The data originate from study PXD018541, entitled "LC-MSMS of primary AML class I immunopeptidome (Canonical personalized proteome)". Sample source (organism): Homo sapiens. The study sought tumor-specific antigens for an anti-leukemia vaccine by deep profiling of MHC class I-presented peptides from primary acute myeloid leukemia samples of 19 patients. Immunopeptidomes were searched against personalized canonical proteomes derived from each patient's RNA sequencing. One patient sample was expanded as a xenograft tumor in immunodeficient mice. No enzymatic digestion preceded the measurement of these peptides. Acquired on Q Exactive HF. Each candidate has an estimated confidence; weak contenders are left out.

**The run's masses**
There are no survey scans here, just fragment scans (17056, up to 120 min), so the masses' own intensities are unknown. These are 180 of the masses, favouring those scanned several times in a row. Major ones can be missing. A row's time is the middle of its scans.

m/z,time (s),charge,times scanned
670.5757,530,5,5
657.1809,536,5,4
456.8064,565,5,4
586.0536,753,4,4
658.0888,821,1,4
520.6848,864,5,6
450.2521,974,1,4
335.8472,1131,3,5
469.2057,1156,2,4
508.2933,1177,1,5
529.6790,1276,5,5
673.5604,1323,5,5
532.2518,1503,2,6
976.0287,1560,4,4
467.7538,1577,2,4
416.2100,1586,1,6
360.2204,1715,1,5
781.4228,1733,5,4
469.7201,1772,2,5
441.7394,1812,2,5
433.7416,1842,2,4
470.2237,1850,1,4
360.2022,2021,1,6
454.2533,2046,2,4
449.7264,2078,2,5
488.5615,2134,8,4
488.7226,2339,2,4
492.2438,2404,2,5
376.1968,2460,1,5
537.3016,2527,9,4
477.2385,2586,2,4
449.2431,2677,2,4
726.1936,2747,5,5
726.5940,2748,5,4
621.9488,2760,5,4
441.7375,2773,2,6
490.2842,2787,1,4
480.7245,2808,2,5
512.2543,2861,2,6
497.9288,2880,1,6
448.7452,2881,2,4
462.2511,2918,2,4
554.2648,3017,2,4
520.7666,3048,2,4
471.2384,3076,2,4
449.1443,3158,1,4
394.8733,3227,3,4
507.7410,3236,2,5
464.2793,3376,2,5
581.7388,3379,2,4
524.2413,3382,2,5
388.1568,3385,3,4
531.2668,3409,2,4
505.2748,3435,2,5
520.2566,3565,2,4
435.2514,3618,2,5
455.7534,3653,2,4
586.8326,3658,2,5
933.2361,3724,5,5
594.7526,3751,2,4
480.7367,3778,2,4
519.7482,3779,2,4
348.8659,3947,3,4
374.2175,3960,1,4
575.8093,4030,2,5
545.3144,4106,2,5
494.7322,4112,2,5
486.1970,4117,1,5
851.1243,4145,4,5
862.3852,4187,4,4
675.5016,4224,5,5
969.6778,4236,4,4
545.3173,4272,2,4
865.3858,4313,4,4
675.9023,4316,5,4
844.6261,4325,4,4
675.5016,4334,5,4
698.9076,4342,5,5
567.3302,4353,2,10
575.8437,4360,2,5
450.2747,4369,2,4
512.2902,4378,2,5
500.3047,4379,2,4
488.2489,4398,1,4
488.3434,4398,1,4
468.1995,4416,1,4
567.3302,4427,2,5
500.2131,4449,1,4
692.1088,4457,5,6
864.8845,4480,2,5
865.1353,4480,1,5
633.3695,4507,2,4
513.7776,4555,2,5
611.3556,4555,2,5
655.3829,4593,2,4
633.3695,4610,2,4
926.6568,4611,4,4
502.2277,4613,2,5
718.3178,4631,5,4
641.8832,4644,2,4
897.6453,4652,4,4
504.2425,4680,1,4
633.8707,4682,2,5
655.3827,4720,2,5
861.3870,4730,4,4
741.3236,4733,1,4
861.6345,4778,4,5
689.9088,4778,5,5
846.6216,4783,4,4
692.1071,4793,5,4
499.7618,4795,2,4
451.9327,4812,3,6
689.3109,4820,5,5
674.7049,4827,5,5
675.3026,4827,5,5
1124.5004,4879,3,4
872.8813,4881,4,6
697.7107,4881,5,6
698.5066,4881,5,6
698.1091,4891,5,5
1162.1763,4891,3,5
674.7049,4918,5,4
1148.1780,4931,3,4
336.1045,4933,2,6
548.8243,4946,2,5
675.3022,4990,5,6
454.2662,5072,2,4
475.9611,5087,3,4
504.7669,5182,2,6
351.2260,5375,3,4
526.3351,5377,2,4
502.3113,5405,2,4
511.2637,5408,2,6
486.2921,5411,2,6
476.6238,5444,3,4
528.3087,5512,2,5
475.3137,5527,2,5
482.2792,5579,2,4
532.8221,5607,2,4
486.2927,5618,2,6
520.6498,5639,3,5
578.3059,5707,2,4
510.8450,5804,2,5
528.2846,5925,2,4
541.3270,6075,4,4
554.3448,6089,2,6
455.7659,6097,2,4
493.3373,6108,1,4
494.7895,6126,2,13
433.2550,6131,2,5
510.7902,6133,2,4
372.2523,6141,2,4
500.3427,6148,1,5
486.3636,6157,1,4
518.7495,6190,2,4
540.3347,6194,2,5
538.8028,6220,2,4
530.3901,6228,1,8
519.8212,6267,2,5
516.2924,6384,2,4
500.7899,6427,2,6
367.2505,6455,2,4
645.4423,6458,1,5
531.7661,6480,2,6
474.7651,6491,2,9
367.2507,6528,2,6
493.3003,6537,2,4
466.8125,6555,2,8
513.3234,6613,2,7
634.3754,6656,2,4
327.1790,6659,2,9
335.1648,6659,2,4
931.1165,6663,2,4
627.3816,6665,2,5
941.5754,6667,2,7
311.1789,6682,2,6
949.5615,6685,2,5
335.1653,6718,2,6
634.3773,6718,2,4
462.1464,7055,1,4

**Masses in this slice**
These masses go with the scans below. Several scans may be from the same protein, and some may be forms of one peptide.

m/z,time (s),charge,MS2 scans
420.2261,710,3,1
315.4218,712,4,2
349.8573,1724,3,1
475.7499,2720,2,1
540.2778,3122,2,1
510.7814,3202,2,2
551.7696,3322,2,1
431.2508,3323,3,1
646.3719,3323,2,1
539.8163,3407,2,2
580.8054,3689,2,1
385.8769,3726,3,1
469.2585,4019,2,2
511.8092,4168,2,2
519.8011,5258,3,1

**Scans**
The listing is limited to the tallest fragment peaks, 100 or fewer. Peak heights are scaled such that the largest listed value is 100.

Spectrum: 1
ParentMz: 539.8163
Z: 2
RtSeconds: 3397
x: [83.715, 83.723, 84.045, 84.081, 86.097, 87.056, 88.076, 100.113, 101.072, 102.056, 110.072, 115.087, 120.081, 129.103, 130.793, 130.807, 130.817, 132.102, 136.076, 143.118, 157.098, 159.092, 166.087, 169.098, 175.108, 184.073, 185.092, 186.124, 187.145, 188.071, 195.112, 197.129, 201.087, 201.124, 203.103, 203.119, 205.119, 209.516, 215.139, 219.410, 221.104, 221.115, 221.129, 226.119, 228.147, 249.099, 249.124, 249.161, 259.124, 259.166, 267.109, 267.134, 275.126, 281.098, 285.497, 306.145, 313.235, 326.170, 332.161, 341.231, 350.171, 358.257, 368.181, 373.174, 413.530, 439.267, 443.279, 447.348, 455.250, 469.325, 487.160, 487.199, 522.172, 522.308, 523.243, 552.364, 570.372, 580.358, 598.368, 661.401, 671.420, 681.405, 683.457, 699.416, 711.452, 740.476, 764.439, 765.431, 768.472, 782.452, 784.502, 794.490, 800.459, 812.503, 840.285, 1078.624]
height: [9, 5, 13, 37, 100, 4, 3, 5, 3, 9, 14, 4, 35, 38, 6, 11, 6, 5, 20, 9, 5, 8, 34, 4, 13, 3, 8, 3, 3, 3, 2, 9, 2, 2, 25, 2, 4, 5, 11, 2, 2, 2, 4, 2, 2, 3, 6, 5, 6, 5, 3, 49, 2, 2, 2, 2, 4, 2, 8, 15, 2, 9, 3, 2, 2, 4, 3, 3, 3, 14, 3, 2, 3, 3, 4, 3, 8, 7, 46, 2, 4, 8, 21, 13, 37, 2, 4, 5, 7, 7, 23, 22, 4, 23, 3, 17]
Leading candidate: RALKEITTF
Confidence: 99%
Other candidates: n/a
Source protein: RNA-binding protein 28 (RBM28, Q9NW13)
Peak identities: 84.045 = E-18 immonium, 84.081 = K-17 immonium, 86.097 = L/I immonium, 102.056 = E immonium, 120.081 = F immonium, 166.087 = y1, 175.108 = int(TT-28), 185.092 = int(TT-18), 187.145 = int(IT-28), 197.129 = int(IT-18), 203.103 = int(TT), 215.139 = int(IT), 228.147 = b2, 249.124 = y2-18, 267.134 = y2, 313.235 = a3, 341.231 = b3, 350.171 = y3-18, 368.181 = y3, 469.325 = b4, 570.372 = a5, 580.358 = b5-18, 598.368 = b5, 683.457 = a6, 711.452 = b6, 784.502 = a7, 794.490 = b7-18, 812.503 = b7, 1078.624 = prec

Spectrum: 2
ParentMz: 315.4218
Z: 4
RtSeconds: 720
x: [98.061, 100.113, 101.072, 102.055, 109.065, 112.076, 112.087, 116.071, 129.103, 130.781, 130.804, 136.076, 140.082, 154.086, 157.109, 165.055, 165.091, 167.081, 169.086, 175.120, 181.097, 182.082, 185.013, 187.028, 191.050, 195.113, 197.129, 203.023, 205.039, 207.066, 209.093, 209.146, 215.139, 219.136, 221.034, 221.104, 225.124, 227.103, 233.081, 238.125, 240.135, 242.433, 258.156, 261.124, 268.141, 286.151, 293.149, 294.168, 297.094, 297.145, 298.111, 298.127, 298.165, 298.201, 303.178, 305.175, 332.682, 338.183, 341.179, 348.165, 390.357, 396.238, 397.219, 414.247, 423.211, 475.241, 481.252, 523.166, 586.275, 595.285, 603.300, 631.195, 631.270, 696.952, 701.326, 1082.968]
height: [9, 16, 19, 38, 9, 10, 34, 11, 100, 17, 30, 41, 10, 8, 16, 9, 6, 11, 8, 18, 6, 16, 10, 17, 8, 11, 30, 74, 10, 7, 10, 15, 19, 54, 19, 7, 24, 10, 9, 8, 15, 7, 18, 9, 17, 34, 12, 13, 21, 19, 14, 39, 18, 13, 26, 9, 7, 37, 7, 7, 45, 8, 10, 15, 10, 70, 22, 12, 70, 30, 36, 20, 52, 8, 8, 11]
Leading candidate: REKELQHRY
Confidence: 99%
Other candidates: n/a
Source protein: Cell division cycle 5-like protein (CDC5L, Q99459)
Peak identities: 101.072 = Q immonium, 102.055 = E immonium, 112.087 = R-17 immonium, 136.076 = Y immonium, 182.082 = y1, 238.125 = y3^2, 258.156 = a2, 268.141 = b2-18, 286.151 = b2, 338.183 = y2, 396.238 = b3-18, 397.219 = b3-17, 414.247 = b3, 475.241 = y3, 586.275 = y4-17, 603.300 = y4

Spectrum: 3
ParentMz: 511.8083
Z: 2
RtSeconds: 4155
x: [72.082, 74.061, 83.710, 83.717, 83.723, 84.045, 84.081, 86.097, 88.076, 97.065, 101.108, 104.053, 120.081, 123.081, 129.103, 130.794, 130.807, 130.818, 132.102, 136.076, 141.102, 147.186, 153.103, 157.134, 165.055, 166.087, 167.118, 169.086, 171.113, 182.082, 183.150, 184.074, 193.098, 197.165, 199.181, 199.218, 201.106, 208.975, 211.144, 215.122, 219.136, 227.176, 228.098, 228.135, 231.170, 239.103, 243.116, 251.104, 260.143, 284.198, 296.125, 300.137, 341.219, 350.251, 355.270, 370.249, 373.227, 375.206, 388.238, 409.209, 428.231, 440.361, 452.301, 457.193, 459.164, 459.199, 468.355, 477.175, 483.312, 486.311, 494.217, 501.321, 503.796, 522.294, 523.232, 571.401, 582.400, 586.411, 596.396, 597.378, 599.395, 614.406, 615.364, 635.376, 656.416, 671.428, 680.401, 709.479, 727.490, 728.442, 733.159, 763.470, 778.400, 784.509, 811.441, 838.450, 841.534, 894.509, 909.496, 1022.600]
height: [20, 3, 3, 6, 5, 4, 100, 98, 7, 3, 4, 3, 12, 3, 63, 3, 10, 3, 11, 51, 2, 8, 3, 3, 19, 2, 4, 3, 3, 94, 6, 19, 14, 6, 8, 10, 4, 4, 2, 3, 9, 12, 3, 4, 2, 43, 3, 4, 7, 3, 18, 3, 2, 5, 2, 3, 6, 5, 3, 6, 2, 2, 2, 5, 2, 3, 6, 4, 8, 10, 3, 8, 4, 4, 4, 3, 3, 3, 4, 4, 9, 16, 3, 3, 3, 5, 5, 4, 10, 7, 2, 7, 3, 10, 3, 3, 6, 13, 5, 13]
Leading candidate: KMKILLGGY
Confidence: 99%
Other candidates: n/a
Source protein: Cell division cycle 5-like protein (CDC5L, Q99459)
Peak identities: 84.081 = K-17 immonium, 86.097 = L/I immonium, 101.108 = a1, 104.053 = M immonium, 136.076 = Y immonium, 171.113 = int(LG), 182.082 = y1, 199.181 = int(IL-28), 227.176 = int(IL), 228.135 = int(LGG), 239.103 = y2, 243.116 = b2-17, 260.143 = b2, 284.198 = int(LLG), 296.125 = y3, 341.219 = int(LLGG), 355.270 = int(KIL), 373.227 = int(MKI), 388.238 = b3, 409.209 = y4, 468.355 = int(KILL), 483.312 = b4-18, 486.311 = int(MKIL), 501.321 = b4, 522.294 = y5, 586.411 = a5, 596.396 = b5-18, 597.378 = b5-17, 614.406 = b5, 635.376 = y6, 709.479 = b6-18, 727.490 = b6, 763.470 = y7, 784.509 = b7, 841.534 = b8, 894.509 = y8

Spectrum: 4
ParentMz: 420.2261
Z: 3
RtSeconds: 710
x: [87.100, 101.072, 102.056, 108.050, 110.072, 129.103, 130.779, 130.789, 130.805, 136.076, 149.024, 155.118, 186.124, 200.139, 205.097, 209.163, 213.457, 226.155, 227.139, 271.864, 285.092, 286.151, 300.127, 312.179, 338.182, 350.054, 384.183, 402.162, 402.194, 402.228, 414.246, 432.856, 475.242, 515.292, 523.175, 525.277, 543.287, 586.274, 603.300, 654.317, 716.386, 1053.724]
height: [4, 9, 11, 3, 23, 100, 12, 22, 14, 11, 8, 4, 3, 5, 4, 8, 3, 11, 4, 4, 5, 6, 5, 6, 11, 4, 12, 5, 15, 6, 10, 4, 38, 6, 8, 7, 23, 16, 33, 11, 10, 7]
The same neutral mass as scan 2, at another charge and at about the same time. Shared peaks include scan 2's b2, b3, y2, y3 and y4.
Leading candidate: REKELQHRY
Confidence: 99%
Other candidates: n/a
Source protein: Cell division cycle 5-like protein (CDC5L, Q99459)
Peak identities: 101.072 = Q immonium, 102.056 = E immonium, 110.072 = H immonium, 136.076 = Y immonium, 286.151 = b2, 338.182 = y2, 414.246 = b3, 475.242 = y3, 515.292 = a4, 525.277 = b4-18, 543.287 = b4, 586.274 = y4-17, 603.300 = y4, 716.386 = y5

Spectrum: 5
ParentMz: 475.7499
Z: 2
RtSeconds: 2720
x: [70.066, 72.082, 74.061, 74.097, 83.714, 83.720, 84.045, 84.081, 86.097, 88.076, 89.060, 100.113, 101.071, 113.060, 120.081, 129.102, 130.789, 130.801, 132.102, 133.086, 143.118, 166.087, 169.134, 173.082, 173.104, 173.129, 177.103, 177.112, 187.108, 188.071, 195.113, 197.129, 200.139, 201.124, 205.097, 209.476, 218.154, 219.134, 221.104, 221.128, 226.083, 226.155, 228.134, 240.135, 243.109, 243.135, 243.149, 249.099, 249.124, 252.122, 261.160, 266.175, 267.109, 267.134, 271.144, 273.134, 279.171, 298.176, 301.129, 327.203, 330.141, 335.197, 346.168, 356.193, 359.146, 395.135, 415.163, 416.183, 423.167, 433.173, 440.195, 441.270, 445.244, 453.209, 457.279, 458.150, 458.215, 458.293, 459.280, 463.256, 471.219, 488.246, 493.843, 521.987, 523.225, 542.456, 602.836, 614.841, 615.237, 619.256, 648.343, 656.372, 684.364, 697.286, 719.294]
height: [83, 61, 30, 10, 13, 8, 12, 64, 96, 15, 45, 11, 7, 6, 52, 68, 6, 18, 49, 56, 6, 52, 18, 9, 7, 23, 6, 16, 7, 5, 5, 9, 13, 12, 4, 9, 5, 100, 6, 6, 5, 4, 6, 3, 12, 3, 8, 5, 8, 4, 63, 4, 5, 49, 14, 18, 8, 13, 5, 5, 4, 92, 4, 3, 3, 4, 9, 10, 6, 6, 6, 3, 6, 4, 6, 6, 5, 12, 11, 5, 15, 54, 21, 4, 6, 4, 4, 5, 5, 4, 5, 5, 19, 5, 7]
Leading candidate: KSSGQPVTF
Confidence: 98%
Other candidates: n/a
Source protein: Cytosolic phospholipase A2 (PLA2G4A, P47712)
Peak identities: 70.066 = P immonium, 72.082 = V immonium, 74.061 = T immonium, 84.045 = Q-17 immonium, 84.081 = K-17 immonium, 101.071 = Q immonium, 120.081 = F immonium, 166.087 = y1, 249.124 = y2-18, 267.134 = y2, 298.176 = int(PVT), 445.244 = y4-18, 463.256 = y4, 471.219 = b5-17, 488.246 = b5, 648.343 = y6, 656.372 = a7, 684.364 = b7

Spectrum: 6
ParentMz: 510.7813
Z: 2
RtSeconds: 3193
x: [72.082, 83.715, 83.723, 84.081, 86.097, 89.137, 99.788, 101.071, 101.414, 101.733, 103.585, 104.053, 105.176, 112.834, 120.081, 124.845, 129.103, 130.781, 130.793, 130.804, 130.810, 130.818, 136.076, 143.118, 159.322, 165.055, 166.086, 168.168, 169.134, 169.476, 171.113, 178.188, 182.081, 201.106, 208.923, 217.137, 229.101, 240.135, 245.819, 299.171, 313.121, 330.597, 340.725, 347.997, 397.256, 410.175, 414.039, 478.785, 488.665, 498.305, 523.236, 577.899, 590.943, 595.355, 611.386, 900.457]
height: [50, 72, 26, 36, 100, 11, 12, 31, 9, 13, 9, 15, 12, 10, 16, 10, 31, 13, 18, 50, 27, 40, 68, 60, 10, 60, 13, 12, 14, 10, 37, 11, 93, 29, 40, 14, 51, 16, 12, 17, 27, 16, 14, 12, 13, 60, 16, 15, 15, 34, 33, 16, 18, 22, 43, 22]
Leading candidate: AVQKAIPMY
Confidence: 99%
Other candidates: n/a
Source protein: V-type proton ATPase subunit E 1 (ATP6V1E1, P36543)
Peak identities: 72.082 = V immonium, 84.081 = K-17 immonium, 86.097 = L/I immonium, 101.071 = Q immonium, 104.053 = M immonium, 136.076 = Y immonium, 143.118 = a2, 171.113 = b2, 182.081 = y1, 299.171 = b3, 313.121 = y2, 410.175 = y3, 498.305 = b5, 611.386 = b6

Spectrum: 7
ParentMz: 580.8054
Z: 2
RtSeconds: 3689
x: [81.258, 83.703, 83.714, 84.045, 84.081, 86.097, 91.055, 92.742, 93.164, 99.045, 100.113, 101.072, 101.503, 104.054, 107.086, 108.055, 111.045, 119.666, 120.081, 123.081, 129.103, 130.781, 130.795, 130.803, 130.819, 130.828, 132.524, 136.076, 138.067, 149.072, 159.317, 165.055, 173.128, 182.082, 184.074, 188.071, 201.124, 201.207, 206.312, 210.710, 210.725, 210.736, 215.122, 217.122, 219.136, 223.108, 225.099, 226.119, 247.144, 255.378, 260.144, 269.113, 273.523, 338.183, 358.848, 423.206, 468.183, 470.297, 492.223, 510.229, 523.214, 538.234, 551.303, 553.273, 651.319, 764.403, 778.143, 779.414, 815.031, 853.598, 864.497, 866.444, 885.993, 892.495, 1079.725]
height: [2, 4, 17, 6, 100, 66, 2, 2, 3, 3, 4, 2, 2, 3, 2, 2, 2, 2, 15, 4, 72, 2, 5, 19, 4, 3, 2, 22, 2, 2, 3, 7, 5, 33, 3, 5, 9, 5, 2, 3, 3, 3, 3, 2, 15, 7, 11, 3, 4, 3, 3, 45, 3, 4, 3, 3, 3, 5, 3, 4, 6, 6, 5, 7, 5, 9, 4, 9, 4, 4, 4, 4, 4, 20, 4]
Leading candidate: KYMKDLISY
Confidence: 99%
Other candidates: n/a
Source protein: Rho GTPase-activating protein 45 (ARHGAP45, Q92619)
Peak identities: 84.081 = K-17 immonium, 86.097 = L/I immonium, 104.054 = M immonium, 136.076 = Y immonium, 182.082 = y1, 269.113 = y2, 423.206 = b3, 470.297 = int(KDLI), 538.234 = int(YMKD), 551.303 = b4, 779.414 = b6, 864.497 = a7, 892.495 = b7

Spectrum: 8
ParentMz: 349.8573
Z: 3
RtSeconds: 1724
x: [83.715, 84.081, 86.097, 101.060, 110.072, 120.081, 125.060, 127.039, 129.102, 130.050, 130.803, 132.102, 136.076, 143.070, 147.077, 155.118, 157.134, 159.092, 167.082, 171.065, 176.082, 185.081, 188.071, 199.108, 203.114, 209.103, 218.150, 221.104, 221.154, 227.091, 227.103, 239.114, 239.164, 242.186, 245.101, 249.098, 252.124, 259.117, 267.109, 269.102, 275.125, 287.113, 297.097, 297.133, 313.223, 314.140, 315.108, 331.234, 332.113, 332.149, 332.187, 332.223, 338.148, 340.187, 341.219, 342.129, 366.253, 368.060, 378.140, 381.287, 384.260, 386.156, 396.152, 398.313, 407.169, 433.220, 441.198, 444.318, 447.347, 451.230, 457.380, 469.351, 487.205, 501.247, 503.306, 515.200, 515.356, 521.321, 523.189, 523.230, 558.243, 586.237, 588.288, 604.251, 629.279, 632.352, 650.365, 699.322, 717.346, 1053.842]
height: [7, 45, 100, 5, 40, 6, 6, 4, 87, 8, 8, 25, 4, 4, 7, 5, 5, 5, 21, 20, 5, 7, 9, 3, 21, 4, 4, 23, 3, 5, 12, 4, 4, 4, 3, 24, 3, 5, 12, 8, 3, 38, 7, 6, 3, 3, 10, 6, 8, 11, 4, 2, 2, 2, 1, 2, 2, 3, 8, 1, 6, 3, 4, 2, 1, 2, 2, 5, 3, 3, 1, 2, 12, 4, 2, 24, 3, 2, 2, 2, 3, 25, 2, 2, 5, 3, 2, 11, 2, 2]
Leading candidate: EHEHALKAL
Confidence: 99%
Other candidates: n/a
Source protein: RNA-binding protein 28 (RBM28, Q9NW13)
Peak identities: 84.081 = K-17 immonium, 86.097 = L/I immonium, 110.072 = H immonium, 132.102 = y1, 239.114 = a2, 249.098 = b2-18, 267.109 = b2, 313.223 = y3-18, 331.234 = y3, 338.148 = int(EHA), 378.140 = b3-18, 384.260 = int(ALKA), 396.152 = b3, 444.318 = y4, 451.230 = int(EHAL), 515.200 = b4-18, 515.356 = y5, 586.237 = b5-18, 604.251 = b5, 699.322 = b6-18

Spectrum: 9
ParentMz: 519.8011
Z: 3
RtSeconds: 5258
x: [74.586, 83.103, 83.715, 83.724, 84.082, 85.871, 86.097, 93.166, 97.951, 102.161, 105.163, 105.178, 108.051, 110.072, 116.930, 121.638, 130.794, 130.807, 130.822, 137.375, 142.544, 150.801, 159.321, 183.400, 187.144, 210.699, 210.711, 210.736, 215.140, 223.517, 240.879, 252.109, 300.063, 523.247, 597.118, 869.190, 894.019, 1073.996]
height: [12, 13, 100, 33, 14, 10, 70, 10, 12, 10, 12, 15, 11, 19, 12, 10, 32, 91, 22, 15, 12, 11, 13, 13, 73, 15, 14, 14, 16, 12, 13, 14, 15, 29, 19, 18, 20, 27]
Leading candidate: not identified

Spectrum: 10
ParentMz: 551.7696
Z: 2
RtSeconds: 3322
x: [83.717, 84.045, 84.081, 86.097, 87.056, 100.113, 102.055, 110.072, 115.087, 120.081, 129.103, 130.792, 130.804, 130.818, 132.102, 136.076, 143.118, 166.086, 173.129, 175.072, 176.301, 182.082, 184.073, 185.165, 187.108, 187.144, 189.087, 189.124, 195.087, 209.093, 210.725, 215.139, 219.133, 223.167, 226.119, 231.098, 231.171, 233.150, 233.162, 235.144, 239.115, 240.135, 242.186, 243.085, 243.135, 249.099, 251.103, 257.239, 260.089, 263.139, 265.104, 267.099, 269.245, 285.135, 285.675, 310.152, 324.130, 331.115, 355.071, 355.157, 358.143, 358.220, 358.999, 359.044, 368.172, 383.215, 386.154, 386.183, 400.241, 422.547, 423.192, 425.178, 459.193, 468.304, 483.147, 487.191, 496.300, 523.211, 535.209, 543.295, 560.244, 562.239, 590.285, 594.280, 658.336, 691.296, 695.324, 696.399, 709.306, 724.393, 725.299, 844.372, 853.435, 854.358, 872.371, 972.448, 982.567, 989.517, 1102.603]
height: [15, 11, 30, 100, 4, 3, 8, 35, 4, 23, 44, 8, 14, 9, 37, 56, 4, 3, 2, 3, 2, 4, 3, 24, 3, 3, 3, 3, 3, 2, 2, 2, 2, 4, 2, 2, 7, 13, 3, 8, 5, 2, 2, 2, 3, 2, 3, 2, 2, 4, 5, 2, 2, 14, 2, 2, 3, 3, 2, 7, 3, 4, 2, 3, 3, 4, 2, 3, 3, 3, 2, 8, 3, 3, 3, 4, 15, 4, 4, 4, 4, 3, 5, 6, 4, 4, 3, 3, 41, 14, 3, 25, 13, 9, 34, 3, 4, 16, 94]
Leading candidate: FHTHADYVL
Confidence: 99%
Other candidates: n/a
Source protein: Thimet oligopeptidase (THOP1, P52888)
Peak identities: 86.097 = L/I immonium, 110.072 = H immonium, 120.081 = F immonium, 132.102 = y1, 136.076 = Y immonium, 231.171 = y2, 285.135 = b2, 310.152 = int(THA), 324.130 = int(HAD), 355.157 = b6^2, 368.172 = b3-18, 386.183 = b3, 425.178 = int(THAD), 487.191 = int(HADY), 594.280 = b5, 691.296 = b6-18, 709.306 = b6, 844.372 = a7, 854.358 = b7-18, 872.371 = b7

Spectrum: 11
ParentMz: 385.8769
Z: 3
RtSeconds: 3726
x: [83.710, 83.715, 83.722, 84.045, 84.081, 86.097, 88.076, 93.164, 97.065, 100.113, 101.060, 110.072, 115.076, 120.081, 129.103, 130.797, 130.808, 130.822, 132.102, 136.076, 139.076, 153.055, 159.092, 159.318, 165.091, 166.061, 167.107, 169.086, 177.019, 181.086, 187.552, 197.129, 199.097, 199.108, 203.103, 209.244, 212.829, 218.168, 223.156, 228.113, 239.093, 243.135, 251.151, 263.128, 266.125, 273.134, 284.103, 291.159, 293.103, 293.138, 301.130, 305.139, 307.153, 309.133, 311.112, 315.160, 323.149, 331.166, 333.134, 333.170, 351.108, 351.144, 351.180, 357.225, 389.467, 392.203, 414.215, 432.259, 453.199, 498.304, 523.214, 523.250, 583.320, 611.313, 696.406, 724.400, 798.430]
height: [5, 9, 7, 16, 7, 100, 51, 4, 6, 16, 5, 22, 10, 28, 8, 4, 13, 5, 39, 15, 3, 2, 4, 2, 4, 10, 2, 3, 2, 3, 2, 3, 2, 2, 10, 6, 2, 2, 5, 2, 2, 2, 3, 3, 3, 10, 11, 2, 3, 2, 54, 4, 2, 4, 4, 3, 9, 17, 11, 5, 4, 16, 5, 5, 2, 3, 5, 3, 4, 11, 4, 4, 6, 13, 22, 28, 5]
Leading candidate: YHILRDPEL
Confidence: 90%
Other candidates: n/a
Source protein: Chromodomain-helicase-DNA-binding protein 9 (CHD9, Q3L8U1)
Peak identities: 84.045 = E-18 immonium, 86.097 = L/I immonium, 110.072 = H immonium, 132.102 = y1, 136.076 = Y immonium, 223.156 = int(HI-28), 243.135 = y2-18, 251.151 = int(HI), 273.134 = a2, 301.130 = b2, 414.215 = b3, 498.304 = int(ILRD), 611.313 = y5-18, 724.400 = y6-18, 798.430 = b6

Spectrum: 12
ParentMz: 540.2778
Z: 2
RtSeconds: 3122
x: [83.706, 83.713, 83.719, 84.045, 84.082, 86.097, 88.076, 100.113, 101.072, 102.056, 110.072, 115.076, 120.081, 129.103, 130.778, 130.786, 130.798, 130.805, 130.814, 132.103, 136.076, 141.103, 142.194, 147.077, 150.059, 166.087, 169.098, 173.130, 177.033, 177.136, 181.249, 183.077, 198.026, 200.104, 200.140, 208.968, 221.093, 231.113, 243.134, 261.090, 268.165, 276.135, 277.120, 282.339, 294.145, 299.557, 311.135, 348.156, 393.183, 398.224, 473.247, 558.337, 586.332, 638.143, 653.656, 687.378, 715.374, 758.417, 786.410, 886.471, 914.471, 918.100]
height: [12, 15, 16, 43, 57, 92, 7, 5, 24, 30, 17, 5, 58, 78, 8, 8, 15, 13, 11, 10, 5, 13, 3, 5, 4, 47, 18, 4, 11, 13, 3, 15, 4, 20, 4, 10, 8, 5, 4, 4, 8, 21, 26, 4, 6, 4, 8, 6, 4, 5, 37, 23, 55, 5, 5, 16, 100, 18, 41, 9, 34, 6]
Leading candidate: RTSQIEAQF
Confidence: 99%
Other candidates: n/a
Source protein: Ninein (NIN, Q8N4C6)
Peak identities: 84.045 = E-18 immonium, 86.097 = L/I immonium, 101.072 = Q immonium, 102.056 = E immonium, 120.081 = F immonium, 166.087 = y1, 200.104 = int(AQ), 243.134 = int(IE), 276.135 = y2-18, 277.120 = y2-17, 294.145 = y2, 348.156 = y3-17, 473.247 = b4, 558.337 = a5, 586.332 = b5, 687.378 = a6, 715.374 = b6, 758.417 = a7, 786.410 = b7, 886.471 = a8, 914.471 = b8

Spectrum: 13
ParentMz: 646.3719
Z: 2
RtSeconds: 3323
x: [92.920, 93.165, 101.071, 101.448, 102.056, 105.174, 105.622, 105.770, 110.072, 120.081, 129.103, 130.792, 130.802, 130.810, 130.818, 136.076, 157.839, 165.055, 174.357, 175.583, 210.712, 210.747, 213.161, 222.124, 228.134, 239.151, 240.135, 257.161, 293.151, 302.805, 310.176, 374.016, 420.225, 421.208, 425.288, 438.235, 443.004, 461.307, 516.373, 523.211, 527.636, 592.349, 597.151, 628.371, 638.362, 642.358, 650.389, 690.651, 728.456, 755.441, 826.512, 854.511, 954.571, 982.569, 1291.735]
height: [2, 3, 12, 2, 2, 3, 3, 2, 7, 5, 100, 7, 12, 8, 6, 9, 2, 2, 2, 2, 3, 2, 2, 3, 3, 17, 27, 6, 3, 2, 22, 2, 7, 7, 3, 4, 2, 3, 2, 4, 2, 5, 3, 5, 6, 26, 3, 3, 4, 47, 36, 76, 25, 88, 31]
Leading candidate: RVIGSELVQKY
Confidence: 99%
Other candidates: n/a
Source protein: 26S proteasome regulatory subunit 7 (PSMC2, P35998)
Peak identities: 101.071 = Q immonium, 102.056 = E immonium, 136.076 = Y immonium, 213.161 = int(VI), 228.134 = int(VQ), 239.151 = b2-17, 257.161 = b5^2, 293.151 = y2-17, 310.176 = y2, 420.225 = y3-18, 421.208 = y3-17, 438.235 = y3, 642.358 = b6, 650.389 = y5, 755.441 = b7, 826.512 = a8, 854.511 = b8, 954.571 = a9, 982.569 = b9, 1291.735 = prec

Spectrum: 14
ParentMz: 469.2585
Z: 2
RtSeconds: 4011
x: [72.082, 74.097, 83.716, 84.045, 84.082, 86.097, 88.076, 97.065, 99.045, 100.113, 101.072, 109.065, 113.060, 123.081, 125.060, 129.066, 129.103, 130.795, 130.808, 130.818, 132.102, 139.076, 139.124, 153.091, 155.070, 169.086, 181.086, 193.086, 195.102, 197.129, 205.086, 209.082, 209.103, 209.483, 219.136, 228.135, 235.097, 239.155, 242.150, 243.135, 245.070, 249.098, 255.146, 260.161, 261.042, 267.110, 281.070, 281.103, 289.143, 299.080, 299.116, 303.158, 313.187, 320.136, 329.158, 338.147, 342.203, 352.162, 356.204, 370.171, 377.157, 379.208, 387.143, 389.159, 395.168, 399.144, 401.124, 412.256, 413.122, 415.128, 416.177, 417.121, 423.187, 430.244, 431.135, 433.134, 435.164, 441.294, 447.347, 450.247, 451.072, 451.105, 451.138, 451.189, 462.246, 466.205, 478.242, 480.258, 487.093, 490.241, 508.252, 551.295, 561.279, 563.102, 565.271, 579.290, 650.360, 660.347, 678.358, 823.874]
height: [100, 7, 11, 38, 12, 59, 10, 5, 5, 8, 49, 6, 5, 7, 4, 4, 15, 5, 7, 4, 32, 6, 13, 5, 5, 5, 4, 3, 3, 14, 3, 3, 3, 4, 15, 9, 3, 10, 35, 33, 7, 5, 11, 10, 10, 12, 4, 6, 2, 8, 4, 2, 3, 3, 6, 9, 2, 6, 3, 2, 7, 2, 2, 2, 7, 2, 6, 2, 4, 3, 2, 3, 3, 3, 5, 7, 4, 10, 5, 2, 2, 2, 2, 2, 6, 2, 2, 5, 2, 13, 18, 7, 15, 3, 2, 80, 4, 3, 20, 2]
Leading candidate: EHAGLAVQL
Confidence: 99%
Other candidates: n/a
Source protein: Rootletin (CROCC, Q5TZA2)
Peak identities: 72.082 = V immonium, 84.045 = E-18 immonium, 86.097 = L/I immonium, 101.072 = Q immonium, 129.066 = int(AG), 132.102 = y1, 209.103 = int(HA), 228.135 = int(VQ), 242.150 = y2-18, 243.135 = y2-17, 249.098 = b2-18, 260.161 = y2, 267.110 = b2, 313.187 = int(AGLA), 320.136 = b3-18, 338.147 = b3, 342.203 = y3-17, 377.157 = b4-18, 379.208 = int(HAGL), 395.168 = b4, 412.256 = y4-18, 480.258 = a5, 490.241 = b5-18, 508.252 = b5, 551.295 = a6, 561.279 = b6-18, 579.290 = b6, 650.360 = a7, 660.347 = b7-18, 678.358 = b7

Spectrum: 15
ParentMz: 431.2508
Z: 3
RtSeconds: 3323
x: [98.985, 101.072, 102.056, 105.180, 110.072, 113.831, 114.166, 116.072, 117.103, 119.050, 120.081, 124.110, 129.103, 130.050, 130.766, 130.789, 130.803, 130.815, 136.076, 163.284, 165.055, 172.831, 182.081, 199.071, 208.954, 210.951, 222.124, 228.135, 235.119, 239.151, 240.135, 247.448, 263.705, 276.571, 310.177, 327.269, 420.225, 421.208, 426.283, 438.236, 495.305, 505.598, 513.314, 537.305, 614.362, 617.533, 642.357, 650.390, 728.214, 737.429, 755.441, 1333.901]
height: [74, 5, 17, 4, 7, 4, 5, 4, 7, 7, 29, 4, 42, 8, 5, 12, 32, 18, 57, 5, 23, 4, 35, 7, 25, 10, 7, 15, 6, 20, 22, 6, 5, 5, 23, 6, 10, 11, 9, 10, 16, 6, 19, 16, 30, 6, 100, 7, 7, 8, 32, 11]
The same neutral mass as scan 13, at another charge and at about the same time. Recurring here: scan 13's b6, b7, y2, y3 and y5.
Leading candidate: RVIGSELVQKY
Confidence: 99%
Other candidates: n/a
Source protein: 26S proteasome regulatory subunit 7 (PSMC2, P35998)
Peak identities: 101.072 = Q immonium, 102.056 = E immonium, 120.081 = b2-17^2, 136.076 = Y immonium, 182.081 = y1, 228.135 = int(VQ), 239.151 = b2-17, 310.177 = y2, 420.225 = y3-18, 421.208 = y3-17, 426.283 = b4, 438.236 = y3, 495.305 = b5-18, 513.314 = b5, 537.305 = y4, 614.362 = a6, 642.357 = b6, 650.390 = y5, 737.429 = b7-18, 755.441 = b7

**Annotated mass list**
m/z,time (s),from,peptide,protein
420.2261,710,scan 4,REKELQHRY,CDC5L
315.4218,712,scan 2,REKELQHRY,CDC5L
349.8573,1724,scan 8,EHEHALKAL,RBM28
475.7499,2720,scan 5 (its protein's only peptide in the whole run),KSSGQPVTF,PLA2G4A (rests on one peptide)
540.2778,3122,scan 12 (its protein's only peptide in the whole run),RTSQIEAQF,NIN (rests on one peptide)
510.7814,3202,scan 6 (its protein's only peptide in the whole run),AVQKAIPMY,ATP6V1E1 (rests on one peptide)
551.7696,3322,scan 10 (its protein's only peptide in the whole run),FHTHADYVL,THOP1 (rests on one peptide)
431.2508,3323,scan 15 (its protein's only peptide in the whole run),RVIGSELVQKY,PSMC2 (rests on one peptide)
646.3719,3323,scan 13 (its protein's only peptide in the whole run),RVIGSELVQKY,PSMC2 (rests on one peptide)
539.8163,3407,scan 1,RALKEITTF,RBM28
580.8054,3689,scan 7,KYMKDLISY,ARHGAP45
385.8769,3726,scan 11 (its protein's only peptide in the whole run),YHILRDPEL,CHD9 (rests on one peptide)
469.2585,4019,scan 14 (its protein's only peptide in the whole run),EHAGLAVQL,CROCC (rests on one peptide)
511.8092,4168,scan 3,KMKILLGGY,CDC5L
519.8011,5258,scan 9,unknown,-

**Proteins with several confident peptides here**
- Scans 1 and 8: 2 peptides of RNA-binding protein 28 (RBM28, Q9NW13). These scans cover residues 60-68 and 549-557 of its 759 residues.
- Scans 2, 3 and 4: 2 peptides of Cell division cycle 5-like protein (CDC5L, Q99459). These scans cover residues 716-724 and 780-788 of its 802 residues.